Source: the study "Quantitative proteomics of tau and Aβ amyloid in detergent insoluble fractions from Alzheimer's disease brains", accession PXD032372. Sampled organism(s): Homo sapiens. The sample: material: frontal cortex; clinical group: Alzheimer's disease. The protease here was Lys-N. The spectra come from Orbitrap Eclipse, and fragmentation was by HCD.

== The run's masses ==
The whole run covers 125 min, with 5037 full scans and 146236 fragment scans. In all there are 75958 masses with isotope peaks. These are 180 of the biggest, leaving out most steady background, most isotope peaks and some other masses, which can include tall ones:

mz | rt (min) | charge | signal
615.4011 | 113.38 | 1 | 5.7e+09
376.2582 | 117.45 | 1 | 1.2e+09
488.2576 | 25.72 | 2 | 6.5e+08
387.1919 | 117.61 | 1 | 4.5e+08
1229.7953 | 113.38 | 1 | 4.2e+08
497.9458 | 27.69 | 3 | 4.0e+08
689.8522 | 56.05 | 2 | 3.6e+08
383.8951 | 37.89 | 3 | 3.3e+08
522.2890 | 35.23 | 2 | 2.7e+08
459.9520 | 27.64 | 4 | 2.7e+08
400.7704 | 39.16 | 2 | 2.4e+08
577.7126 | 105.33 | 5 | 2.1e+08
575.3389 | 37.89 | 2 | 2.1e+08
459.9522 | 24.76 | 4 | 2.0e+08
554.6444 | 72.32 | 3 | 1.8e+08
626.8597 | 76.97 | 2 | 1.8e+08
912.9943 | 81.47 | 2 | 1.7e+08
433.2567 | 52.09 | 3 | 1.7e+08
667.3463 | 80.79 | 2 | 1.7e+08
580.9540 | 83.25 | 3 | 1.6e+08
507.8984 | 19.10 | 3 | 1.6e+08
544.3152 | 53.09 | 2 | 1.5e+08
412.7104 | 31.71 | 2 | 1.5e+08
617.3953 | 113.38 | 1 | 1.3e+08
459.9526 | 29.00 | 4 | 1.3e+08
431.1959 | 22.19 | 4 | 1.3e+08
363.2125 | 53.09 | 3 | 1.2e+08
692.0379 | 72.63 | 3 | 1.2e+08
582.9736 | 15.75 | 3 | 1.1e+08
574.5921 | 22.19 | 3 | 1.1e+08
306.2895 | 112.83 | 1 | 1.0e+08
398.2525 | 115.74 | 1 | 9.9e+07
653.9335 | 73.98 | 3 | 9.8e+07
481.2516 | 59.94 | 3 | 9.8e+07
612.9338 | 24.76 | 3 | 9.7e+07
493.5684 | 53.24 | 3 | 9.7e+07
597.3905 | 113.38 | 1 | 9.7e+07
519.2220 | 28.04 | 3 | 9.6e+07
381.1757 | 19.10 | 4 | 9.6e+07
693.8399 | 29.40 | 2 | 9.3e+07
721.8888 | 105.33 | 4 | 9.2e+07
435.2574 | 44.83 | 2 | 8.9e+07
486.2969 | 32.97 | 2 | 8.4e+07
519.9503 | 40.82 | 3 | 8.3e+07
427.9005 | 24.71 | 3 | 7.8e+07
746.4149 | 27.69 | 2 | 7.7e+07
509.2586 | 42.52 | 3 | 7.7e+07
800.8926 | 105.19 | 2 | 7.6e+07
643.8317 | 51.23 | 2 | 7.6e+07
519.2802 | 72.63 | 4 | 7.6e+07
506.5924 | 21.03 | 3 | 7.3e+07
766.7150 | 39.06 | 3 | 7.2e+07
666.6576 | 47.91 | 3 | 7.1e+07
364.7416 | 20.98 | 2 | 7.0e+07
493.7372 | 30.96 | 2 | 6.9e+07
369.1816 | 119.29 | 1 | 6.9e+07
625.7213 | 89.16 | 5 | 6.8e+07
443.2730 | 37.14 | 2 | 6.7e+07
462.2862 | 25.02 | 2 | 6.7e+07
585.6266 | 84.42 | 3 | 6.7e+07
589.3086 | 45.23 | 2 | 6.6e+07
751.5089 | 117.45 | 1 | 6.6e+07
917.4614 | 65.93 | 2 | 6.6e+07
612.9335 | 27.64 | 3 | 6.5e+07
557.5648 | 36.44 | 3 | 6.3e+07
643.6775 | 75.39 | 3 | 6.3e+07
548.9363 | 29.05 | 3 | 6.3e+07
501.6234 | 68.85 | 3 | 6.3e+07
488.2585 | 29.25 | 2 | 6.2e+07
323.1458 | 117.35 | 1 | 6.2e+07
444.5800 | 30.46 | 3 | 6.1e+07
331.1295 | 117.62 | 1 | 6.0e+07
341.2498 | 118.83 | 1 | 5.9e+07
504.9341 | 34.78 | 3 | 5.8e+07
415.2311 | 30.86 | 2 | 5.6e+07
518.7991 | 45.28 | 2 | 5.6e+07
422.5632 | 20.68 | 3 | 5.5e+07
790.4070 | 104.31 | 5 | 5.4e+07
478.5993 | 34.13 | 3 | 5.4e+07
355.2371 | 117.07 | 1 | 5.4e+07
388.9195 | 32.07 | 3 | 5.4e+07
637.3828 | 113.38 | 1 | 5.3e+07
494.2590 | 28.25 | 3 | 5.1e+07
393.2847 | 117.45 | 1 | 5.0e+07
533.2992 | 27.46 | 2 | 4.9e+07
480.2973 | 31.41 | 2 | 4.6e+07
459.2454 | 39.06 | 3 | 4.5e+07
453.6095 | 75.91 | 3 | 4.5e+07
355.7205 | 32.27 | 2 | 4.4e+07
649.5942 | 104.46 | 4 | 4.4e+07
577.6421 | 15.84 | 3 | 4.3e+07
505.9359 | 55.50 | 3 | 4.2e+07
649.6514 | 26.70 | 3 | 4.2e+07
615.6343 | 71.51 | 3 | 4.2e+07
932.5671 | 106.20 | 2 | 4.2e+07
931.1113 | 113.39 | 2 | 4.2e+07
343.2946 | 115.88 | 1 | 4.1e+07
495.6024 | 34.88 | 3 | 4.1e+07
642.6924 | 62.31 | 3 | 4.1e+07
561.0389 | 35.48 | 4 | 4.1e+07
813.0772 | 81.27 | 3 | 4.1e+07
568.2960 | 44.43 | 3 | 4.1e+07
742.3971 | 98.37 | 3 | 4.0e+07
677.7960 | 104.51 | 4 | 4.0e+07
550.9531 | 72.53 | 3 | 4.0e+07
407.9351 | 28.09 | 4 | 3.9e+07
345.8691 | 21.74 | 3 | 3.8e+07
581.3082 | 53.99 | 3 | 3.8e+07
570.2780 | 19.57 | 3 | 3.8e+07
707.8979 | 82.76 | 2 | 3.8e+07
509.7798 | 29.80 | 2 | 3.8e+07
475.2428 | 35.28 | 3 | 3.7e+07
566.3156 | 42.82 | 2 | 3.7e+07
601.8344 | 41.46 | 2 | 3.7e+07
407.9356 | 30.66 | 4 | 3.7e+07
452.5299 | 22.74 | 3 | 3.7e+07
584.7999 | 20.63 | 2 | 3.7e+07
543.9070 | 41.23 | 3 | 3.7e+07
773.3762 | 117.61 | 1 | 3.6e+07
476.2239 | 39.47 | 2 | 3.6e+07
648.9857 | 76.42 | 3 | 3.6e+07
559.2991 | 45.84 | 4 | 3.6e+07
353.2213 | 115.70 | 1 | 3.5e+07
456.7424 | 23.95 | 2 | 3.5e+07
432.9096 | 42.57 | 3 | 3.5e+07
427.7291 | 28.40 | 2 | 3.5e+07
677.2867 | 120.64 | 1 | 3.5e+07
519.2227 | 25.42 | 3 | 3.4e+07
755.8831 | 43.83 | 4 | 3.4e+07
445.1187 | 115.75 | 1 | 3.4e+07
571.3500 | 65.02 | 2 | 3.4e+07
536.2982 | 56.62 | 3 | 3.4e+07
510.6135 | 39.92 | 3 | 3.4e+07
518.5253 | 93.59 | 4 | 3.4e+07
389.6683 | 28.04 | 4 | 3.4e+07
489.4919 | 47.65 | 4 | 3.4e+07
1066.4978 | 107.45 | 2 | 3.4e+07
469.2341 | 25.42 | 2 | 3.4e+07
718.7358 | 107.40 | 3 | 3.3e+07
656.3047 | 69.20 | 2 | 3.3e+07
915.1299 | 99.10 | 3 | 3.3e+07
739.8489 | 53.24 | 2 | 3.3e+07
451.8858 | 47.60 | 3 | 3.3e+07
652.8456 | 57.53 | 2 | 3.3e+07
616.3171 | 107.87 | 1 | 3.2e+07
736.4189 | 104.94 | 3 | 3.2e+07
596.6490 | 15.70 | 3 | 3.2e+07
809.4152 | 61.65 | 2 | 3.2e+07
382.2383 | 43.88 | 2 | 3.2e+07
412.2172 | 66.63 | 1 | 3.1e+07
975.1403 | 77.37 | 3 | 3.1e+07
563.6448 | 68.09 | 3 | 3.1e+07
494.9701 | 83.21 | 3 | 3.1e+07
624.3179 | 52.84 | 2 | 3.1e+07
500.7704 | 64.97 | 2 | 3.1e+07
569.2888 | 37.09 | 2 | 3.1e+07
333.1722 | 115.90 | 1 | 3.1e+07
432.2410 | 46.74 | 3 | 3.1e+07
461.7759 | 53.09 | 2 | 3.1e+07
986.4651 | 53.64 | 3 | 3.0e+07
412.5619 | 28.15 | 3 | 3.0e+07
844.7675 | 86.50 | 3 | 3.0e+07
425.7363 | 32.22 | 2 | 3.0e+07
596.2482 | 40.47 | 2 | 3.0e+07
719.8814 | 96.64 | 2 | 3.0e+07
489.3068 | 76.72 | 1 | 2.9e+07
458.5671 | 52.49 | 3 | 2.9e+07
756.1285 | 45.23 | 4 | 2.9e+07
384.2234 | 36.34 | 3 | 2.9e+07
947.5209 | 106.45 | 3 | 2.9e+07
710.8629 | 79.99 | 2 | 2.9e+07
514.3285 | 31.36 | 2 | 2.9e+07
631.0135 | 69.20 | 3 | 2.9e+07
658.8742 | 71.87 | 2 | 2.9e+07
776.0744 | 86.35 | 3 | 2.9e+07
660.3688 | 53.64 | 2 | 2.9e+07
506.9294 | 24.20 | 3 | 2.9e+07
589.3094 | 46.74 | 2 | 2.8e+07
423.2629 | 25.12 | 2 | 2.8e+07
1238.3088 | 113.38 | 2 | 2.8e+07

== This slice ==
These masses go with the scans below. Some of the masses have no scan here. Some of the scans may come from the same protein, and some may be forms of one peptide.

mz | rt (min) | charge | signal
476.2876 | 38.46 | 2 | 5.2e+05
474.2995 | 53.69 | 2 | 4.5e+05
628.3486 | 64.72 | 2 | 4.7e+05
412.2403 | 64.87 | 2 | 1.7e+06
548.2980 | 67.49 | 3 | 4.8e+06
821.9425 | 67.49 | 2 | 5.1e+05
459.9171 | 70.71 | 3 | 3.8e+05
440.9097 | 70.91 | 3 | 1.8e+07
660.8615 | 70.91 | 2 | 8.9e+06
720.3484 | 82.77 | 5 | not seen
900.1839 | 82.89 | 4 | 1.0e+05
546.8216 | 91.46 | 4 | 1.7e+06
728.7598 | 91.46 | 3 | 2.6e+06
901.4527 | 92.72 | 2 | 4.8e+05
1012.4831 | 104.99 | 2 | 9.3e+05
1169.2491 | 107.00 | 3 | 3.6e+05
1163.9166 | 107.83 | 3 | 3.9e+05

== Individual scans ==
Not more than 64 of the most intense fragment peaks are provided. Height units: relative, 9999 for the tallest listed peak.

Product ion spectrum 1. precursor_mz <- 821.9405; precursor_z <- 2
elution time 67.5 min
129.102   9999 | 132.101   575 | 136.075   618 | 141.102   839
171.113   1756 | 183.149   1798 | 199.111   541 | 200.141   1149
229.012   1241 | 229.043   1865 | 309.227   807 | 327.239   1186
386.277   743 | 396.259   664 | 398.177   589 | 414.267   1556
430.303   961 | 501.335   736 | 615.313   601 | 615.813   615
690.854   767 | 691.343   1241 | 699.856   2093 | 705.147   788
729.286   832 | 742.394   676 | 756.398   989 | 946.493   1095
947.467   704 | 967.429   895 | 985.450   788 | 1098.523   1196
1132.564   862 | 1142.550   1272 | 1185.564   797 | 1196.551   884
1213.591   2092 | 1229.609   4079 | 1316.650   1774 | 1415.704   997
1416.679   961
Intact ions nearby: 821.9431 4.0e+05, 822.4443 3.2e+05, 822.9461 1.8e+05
What each peak is: y1 (132.10), internal GL (171.11), internal AK (200.14), b3-18 (309.23), b3 (327.24), a4 (386.28), b4-18 (396.26), b4 (414.27), y4 (430.30), y5 (501.34), y11^2 (615.31), y11^2 isotope (615.81), b13-18^2 (690.85), b13-17^2 (691.34), b13^2 (699.86), internal PWNSED (729.29), b14^2 (756.40), y9 (946.49), y10 (1132.56), b10 (1142.55), b11-17 (1196.55), b11 (1213.59), y11 (1229.61), y12 (1316.65), y13 (1415.70)
Leading candidate: KVVSPWNSEDAKGLI
Probability: 99%
Protein: Pyruvate dehydrogenase E1 component subunit beta, mitochondrial (PDHB, P11177)

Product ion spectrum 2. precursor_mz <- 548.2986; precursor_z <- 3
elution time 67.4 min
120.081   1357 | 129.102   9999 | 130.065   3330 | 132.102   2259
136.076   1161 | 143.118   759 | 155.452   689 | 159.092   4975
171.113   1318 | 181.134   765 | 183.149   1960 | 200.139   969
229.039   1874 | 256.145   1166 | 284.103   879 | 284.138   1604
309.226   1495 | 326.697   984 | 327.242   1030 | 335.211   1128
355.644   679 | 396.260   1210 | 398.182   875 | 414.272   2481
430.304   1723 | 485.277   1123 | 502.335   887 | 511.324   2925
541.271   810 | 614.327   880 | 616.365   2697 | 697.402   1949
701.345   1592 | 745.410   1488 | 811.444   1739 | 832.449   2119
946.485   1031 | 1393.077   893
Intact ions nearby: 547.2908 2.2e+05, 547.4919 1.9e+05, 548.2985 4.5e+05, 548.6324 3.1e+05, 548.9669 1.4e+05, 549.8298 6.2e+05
The same neutral mass as scan 1, at another charge and at about the same time. Shared peaks include that scan's b3, b4, y1, y4 and y9.
What each peak is: y1 (132.10), internal GL-28 (143.12), W immonium (159.09), internal GL (171.11), internal AK (200.14), internal PW-28 (256.15), internal PW (284.14), b3-18 (309.23), b3 (327.24), b4-18 (396.26), internal PWN (398.18), b4 (414.27), y4 (430.30), b5 (511.32), y6 (616.37), b6 (697.40), y7 (745.41), b7 (811.44), y8 (832.45), y9 (946.49)
Leading candidate: KVVSPWNSEDAKGLI
Probability: 99%
Protein: Pyruvate dehydrogenase E1 component subunit beta, mitochondrial (PDHB, P11177)

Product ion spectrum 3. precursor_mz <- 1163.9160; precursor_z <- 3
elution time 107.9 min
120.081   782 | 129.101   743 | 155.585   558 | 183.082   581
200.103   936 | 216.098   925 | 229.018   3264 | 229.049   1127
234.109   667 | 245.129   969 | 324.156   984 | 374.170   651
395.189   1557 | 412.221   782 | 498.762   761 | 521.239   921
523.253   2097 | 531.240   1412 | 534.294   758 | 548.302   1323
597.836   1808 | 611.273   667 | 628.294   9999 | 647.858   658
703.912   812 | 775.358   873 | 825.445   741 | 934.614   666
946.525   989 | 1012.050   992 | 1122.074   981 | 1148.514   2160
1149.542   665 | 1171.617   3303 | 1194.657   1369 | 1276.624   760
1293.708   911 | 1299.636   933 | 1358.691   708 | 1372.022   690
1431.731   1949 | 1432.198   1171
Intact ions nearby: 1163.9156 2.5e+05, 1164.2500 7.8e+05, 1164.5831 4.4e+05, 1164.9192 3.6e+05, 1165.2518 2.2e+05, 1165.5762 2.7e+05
What each peak is: F immonium (120.08), internal AQ (200.10), y2-18 (216.10), y2 (234.11), internal PF (245.13), internal PPE (324.16), internal PFE (374.17), internal PPEA (395.19), b9^2 (498.76), internal PFEF (521.24), internal PPEAQ (523.25), y5 (531.24), b10^2 (548.30), b11^2 (597.84), y6-17 (611.27), y6 (628.29), b13^2 (703.91), y7 (775.36), b15^2 (825.45), b17^2 (946.53), b18^2 (1012.05), b20^2 (1122.07), y10 (1148.51), b21^2 (1171.62), b11 (1194.66), b12 (1293.71), b25^2 (1431.73)
Leading candidate: KSAIRDNNPVVVLENELMYGVPFEFPPEAQS
Probability: 90%
Protein: Pyruvate dehydrogenase E1 component subunit beta, mitochondrial (PDHB, P11177)

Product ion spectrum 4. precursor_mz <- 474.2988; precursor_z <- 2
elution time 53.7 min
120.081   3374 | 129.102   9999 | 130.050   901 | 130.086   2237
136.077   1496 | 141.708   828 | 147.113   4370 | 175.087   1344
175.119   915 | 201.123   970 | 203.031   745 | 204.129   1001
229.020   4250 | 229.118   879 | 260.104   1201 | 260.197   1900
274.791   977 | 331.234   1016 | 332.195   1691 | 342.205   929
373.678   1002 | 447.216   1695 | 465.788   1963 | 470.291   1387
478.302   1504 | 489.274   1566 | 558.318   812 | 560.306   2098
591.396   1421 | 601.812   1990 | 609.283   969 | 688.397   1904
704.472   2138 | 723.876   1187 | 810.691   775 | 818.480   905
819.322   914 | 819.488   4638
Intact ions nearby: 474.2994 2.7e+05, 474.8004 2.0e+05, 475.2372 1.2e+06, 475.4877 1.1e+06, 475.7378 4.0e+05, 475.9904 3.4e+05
What each peak is: F immonium (120.08), y1-18 (129.10), y1-17 (130.09), y1 (147.11), y2 (260.20), y3 (331.23), internal IFA (332.20), precursor-17^2 (465.79), b4 (470.29), y4 (478.30), internal DIIF (489.27), y5 (591.40), b6 (688.40), y6 (704.47), y7 (819.49)
Leading candidate: KDIIFAIK
Probability: 99%
Protein: Pyruvate dehydrogenase E1 component subunit beta, mitochondrial (PDHB, P11177)

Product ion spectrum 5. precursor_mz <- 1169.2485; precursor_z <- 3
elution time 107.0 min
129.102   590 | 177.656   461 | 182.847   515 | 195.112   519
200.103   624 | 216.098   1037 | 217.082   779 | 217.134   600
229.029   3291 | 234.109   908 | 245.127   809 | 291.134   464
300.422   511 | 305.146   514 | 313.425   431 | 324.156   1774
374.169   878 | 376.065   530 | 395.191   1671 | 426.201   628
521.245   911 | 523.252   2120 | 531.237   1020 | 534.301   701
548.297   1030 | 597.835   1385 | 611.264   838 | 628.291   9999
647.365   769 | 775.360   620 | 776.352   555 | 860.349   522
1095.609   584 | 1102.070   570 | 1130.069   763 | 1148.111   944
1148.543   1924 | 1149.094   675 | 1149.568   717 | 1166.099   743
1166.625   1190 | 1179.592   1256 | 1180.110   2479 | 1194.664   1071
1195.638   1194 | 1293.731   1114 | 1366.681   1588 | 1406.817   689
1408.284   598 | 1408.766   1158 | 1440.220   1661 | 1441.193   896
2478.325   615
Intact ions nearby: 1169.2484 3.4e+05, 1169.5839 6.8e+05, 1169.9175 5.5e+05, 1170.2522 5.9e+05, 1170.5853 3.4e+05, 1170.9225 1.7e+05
Against scan 3, the neutral mass is about 16.00 Da heavier. Shared peaks include that scan's b10^2, b11, b11^2, b12, y2, y5, y6 and y7. Moved by the same mass, divided by the ion's charge: scan 3's b20^2 to 1130.07, b21^2 to 1179.59.
What each peak is: internal PP (195.11), internal AQ (200.10), y2-18 (216.10), y2-17 (217.08), internal PF-28 (217.13), y2 (234.11), internal PF (245.13), y3 (305.15), internal PPE (324.16), internal PFE (374.17), internal PPEA (395.19), internal PEAQ (426.20), internal PPEAQ (523.25), y5 (531.24), b10^2 (548.30), b11^2 (597.84), y6-17 (611.26), y6 (628.29), b12^2 (647.37), y7 (775.36), b10 (1095.61), b20^2 (1130.07), y10 (1148.54), b21^2 (1179.59), b11 (1194.66), b12 (1293.73), b13 (1406.82)
Leading candidate: KSAIRDNNPVVVLENELM(+15.99)YGVPFEFPPEAQS
Probability: 90%
Protein: Pyruvate dehydrogenase E1 component subunit beta, mitochondrial (PDHB, P11177)

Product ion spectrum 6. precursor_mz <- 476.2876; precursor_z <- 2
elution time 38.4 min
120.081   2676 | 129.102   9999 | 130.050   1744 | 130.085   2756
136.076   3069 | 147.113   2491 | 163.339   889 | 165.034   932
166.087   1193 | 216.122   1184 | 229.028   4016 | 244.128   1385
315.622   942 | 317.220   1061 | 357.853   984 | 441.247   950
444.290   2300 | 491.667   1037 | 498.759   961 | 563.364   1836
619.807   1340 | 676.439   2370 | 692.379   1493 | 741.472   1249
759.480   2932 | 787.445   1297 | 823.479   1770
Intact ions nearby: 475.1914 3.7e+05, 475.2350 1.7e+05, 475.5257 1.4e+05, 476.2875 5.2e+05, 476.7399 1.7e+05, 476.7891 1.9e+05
What each peak is: F immonium (120.08), y1-18 (129.10), y1-17 (130.09), y1 (147.11), y3 (317.22), precursor-64^2 (444.29), y5 (563.36), y6 (676.44), b6 (692.38), b7-64 (741.47), y7-64 (759.48), b7-18 (787.45), y7 (823.48)
Leading candidate: KM(+15.99)IFVGIK
Probability: 99%
Protein: Cytochrome c (CYCS, P99999)

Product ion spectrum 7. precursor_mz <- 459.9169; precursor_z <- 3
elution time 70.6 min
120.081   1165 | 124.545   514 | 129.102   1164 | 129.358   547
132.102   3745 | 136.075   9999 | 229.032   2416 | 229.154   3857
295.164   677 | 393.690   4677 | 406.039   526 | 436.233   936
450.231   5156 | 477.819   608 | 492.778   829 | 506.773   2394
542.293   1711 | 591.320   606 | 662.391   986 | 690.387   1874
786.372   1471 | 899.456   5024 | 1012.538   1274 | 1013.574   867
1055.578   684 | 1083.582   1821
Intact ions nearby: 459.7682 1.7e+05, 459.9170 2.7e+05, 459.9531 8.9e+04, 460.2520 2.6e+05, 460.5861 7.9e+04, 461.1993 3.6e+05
What each peak is: y1 (132.10), Y immonium (136.08), y2 (295.16), b6^2 (393.69), b7^2 (450.23), b8^2 (506.77), b9^2 (542.29), b6 (786.37), b7 (899.46), b8 (1012.54), a9 (1055.58), b9 (1083.58)
Leading candidate: KEERAD(+57.02)LIAYL
Probability: 20%
Could also be: KE(+57.02)ERADLIAYL (prob. 20%); KEE(+57.02)RADLIAYL (prob. 20%); (+57.02)-KEERADLIAYL (prob. 10%)
The site of the modification is ambiguous.
Protein: Cytochrome c (CYCS, P99999), if the peptide is right

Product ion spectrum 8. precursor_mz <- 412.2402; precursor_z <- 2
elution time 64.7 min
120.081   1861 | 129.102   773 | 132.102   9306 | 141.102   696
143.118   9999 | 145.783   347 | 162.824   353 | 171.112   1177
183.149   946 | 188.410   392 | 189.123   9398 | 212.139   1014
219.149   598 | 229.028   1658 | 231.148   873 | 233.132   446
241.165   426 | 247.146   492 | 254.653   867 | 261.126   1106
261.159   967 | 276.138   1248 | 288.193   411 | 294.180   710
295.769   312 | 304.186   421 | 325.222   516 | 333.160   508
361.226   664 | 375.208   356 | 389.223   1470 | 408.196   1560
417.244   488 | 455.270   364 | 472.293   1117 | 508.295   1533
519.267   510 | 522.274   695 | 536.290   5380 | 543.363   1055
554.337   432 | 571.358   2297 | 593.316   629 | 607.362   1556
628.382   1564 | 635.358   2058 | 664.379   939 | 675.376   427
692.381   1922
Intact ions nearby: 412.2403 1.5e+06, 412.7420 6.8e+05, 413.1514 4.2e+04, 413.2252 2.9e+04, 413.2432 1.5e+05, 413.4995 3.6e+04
What each peak is: F immonium (120.08), y1 (132.10), y2-18 (171.11), y2 (189.12), b2-64 (212.14), internal FV-28 (219.15), internal M(+15.99)I-28 (233.13), internal FV (247.15), internal M(+15.99)I (261.13), internal IF (261.16), b2 (276.14), y3 (288.19), b3-64 (325.22), a3 (361.23), b3 (389.22), internal M(+15.99)IF (408.20), b4-64 (472.29), a4 (508.30), b4-17 (519.27), b4 (536.29), b5-64 (571.36), a5 (607.36), b6-64 (628.38), b5 (635.36), b6 (692.38)
Leading candidate: KM(+15.99)IFVGI
Probability: 99%
Protein: Cytochrome c (CYCS, P99999)

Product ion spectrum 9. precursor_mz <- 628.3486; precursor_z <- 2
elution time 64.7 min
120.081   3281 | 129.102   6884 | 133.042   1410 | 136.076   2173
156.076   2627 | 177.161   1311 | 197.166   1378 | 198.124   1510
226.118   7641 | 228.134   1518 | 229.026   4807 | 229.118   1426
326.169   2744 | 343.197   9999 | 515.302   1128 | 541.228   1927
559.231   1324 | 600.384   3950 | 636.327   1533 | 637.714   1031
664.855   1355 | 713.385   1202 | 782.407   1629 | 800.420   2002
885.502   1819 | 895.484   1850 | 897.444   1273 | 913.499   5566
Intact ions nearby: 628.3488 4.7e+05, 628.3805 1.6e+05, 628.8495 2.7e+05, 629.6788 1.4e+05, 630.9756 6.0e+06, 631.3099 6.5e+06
What each peak is: y2-18 (228.13), y2-17 (229.12), y3-17 (326.17), y3 (343.20), b6 (713.39), b7-18 (782.41), b7 (800.42), a8 (885.50), b8-18 (895.48), b8 (913.50)
Leading candidate: KILEDNSIPQV
Probability: 90%
Protein: Pyruvate dehydrogenase E1 component subunit beta, mitochondrial (PDHB, P11177)

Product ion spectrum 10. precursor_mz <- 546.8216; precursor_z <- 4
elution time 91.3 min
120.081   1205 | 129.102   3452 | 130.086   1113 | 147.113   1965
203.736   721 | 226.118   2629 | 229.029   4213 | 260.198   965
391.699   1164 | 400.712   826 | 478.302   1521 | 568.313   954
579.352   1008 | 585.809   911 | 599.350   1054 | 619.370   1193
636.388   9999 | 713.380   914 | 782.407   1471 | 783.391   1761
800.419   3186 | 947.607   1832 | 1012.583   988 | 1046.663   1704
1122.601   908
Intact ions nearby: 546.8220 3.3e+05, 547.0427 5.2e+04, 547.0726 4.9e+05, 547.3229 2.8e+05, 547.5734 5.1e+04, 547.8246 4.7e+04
Compared with scan 4, this peptide measures about 1236.67 Da heavier. Shared peaks include scan 4's y1, y2 and y4.
What each peak is: F immonium (120.08), y1-18 (129.10), y1-17 (130.09), y1 (147.11), internal PQ (226.12), y2 (260.20), b7-18^2 (391.70), b7^2 (400.71), y4 (478.30), internal PQVKD (568.31), y10-17^2 (579.35), b5 (599.35), y11^2 (636.39), b6 (713.38), b7-18 (782.41), b7-17 (783.39), b7 (800.42), y8 (947.61), y9 (1046.66)
Leading candidate: KILEDNSIPQVKDIIFAIK
Probability: 99%
Protein: Pyruvate dehydrogenase E1 component subunit beta, mitochondrial (PDHB, P11177)

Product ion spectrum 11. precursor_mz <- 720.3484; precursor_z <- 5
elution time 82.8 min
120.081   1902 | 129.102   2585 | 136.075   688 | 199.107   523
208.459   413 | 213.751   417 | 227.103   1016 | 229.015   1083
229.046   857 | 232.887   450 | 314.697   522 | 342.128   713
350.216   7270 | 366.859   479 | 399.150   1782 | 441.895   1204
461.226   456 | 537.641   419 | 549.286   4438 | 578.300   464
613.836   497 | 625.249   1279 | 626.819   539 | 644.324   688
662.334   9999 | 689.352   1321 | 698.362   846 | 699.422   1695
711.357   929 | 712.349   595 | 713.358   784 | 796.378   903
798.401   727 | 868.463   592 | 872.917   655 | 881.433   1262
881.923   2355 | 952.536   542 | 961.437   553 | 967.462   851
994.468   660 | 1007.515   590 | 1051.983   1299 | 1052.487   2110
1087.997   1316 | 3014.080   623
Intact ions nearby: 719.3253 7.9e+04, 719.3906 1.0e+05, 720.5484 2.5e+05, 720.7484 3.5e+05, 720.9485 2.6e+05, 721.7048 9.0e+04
What each peak is: F immonium (120.08), Y immonium (136.08), internal TP (199.11), internal PE (227.10), internal PED (342.13), y6^2 (350.22), internal PGED (399.15), y12^3 (441.90), y10^2 (549.29), internal PEPGED (625.25), y12^2 (662.33), y6 (699.42), b6 (796.38), b14-17^2 (872.92), b14^2 (881.43), b16^2 (994.47), b17^2 (1051.98), b17^2 isotope (1052.49)
Leading candidate: KIEDYFPEFARYTTPEDATPEPGEDPRVTRA
Probability: 60%
Protein: Guanine nucleotide-binding protein G(s) subunit alpha isoforms short (GNAS, P63092), if the peptide is right

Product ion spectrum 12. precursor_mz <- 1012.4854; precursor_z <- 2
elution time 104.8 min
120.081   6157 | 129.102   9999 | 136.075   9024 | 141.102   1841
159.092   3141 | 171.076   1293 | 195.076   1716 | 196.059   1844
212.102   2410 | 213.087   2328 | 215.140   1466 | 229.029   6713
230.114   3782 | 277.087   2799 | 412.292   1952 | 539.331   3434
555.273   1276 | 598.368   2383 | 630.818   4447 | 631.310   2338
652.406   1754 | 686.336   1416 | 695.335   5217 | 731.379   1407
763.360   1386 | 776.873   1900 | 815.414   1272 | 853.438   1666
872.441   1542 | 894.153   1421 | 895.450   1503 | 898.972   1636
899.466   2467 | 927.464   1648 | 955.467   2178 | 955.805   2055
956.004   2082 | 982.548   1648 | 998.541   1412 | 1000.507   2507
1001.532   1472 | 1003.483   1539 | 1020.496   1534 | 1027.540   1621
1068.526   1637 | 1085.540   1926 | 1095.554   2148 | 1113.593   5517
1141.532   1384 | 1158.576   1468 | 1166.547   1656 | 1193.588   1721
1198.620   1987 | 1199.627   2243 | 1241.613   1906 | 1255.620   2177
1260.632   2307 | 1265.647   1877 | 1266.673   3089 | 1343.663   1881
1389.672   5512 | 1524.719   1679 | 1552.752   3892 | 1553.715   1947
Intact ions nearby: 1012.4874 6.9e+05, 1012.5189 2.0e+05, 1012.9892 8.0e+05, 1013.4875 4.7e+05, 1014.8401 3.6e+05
What each peak is: Y immonium (136.08), W immonium (159.09), y2-18 (212.10), y2-17 (213.09), y2 (230.11), b4 (412.29), b5 (598.37), b11^2 (630.82), b12-18^2 (686.34), b12^2 (695.34), b13^2 (776.87), b8 (899.47), b9 (1000.51), precursor-18^2 (1003.48), b10 (1113.59), b11 (1260.63), b12 (1389.67), b13 (1552.75)
Leading candidate: KGIIWGEDTLM(+15.99)EYLENP
Probability: 99%
Protein: Cytochrome c (CYCS, P99999)

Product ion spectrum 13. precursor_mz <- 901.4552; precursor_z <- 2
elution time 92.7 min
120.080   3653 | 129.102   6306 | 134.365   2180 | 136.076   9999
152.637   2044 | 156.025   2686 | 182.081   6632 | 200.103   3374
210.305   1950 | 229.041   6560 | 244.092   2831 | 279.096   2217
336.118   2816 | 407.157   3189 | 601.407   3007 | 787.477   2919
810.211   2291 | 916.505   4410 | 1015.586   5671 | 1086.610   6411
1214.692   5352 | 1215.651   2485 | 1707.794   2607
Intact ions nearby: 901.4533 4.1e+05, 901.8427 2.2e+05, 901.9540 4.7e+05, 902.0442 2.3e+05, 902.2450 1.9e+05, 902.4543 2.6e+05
What each peak is: F immonium (120.08), Y immonium (136.08), y1 (182.08), internal AQ (200.10), internal DGA (244.09), internal YD (279.10), internal YDG (336.12), y4-18 (407.16), b5 (601.41), b7 (787.48), b8 (916.51), b9 (1015.59), b10 (1086.61), b11 (1214.69)
Leading candidate: KVFLLGEEVAQYDGAY
Probability: 90%
Protein: Pyruvate dehydrogenase E1 component subunit beta, mitochondrial (PDHB, P11177)

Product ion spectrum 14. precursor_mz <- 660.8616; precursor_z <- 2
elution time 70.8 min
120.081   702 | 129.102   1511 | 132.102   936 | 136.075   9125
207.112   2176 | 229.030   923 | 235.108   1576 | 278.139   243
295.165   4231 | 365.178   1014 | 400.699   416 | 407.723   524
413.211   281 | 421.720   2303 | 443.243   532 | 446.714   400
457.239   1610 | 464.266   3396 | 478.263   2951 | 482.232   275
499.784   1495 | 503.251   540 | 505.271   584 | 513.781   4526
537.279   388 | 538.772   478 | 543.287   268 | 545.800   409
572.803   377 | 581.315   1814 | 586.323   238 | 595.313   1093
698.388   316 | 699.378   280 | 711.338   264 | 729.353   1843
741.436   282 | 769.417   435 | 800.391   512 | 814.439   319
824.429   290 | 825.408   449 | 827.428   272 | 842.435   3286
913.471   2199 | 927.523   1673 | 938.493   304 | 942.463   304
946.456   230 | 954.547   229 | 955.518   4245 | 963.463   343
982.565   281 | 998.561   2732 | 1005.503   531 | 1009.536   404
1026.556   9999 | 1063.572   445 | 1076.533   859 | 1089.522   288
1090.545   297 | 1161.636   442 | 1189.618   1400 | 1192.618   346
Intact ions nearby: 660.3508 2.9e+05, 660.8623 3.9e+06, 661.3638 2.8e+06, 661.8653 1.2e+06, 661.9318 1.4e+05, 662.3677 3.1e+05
What each peak is: y1 (132.10), Y immonium (136.08), internal AY-28 (207.11), internal AY (235.11), y2 (295.17), b6^2 (365.18), b7-17^2 (413.21), b7^2 (421.72), b8^2 (478.26), b9-17^2 (505.27), b9^2 (513.78), b4 (543.29), b10^2 (595.31), b6-18 (711.34), b6 (729.35), a7 (814.44), b7-18 (824.43), b7-17 (825.41), b7 (842.44), a8 (927.52), b8-17 (938.49), b8 (955.52), a9 (998.56), b9-17 (1009.54), b9 (1026.56), y9 (1063.57), b10 (1189.62), y10 (1192.62)
Leading candidate: KEERADLIAYL
Probability: 99%
Protein: Cytochrome c (CYCS, P99999)

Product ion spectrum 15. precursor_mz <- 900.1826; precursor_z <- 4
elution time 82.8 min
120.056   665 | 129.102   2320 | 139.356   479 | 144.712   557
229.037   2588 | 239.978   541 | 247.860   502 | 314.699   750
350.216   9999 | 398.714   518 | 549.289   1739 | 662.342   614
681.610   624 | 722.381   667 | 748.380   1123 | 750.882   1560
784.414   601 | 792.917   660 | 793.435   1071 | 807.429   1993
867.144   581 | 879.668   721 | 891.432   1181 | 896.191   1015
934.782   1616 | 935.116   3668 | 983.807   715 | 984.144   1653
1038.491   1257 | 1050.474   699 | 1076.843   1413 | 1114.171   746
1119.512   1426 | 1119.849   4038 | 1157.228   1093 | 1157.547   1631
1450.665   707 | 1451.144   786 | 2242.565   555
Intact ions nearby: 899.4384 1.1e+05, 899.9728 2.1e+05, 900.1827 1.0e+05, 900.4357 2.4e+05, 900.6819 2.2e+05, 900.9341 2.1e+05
What each peak is: y6^2 (350.22), y10^2 (549.29), y12^2 (662.34), y14^2 (748.38), y25^3 (934.78), y25^3 isotope (935.12), y26^3 (983.81), y26^3 isotope (984.14), y29^3 (1119.51), y29^3 isotope (1119.85)
Leading candidate: KIEDYFPEFARYTTPEDATPEPGEDPRVTRA
Probability: 90%
Protein: Guanine nucleotide-binding protein G(s) subunit alpha isoforms short (GNAS, P63092)

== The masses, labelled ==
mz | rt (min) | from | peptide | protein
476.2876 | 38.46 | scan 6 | KM(+15.99)IFVGIK | CYCS
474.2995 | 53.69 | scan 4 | KDIIFAIK | PDHB
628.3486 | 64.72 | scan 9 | KILEDNSIPQV | PDHB
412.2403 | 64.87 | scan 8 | KM(+15.99)IFVGI | CYCS
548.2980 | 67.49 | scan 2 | KVVSPWNSEDAKGLI | PDHB
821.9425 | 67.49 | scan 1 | KVVSPWNSEDAKGLI | PDHB
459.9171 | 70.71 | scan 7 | KEERAD(+57.02)LIAYL (only a guess) | CYCS, if the peptide is right
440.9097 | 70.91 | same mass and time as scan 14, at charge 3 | KEERADLIAYL | CYCS
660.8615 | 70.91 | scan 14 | KEERADLIAYL | CYCS
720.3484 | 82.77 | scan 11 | KIEDYFPEFARYTTPEDATPEPGEDPRVTRA (uncertain) | GNAS, if the peptide is right
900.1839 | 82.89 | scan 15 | KIEDYFPEFARYTTPEDATPEPGEDPRVTRA | GNAS
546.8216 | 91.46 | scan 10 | KILEDNSIPQVKDIIFAIK | PDHB
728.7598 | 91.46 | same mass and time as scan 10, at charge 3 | KILEDNSIPQVKDIIFAIK | PDHB
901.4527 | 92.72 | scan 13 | KVFLLGEEVAQYDGAY | PDHB
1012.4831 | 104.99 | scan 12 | KGIIWGEDTLM(+15.99)EYLENP | CYCS
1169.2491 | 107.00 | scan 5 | KSAIRDNNPVVVLENELM(+15.99)YGVPFEFPPEAQS | PDHB
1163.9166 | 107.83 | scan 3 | KSAIRDNNPVVVLENELMYGVPFEFPPEAQS | PDHB

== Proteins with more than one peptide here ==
- Scans 1, 2, 3, 4, 5, 9, 10 and 13: 6 peptides of Pyruvate dehydrogenase E1 component subunit beta, mitochondrial (PDHB, P11177). These scans cover residues 52-67, 173-218 and 336-354 of its 359 residues.
- Scans 6, 8, 12 and 14: 4 peptides of Cytochrome c (CYCS, P99999). These scans cover residues 56-72, 80-87 and 89-99 of its 105 residues. Scan 7 may belong here too.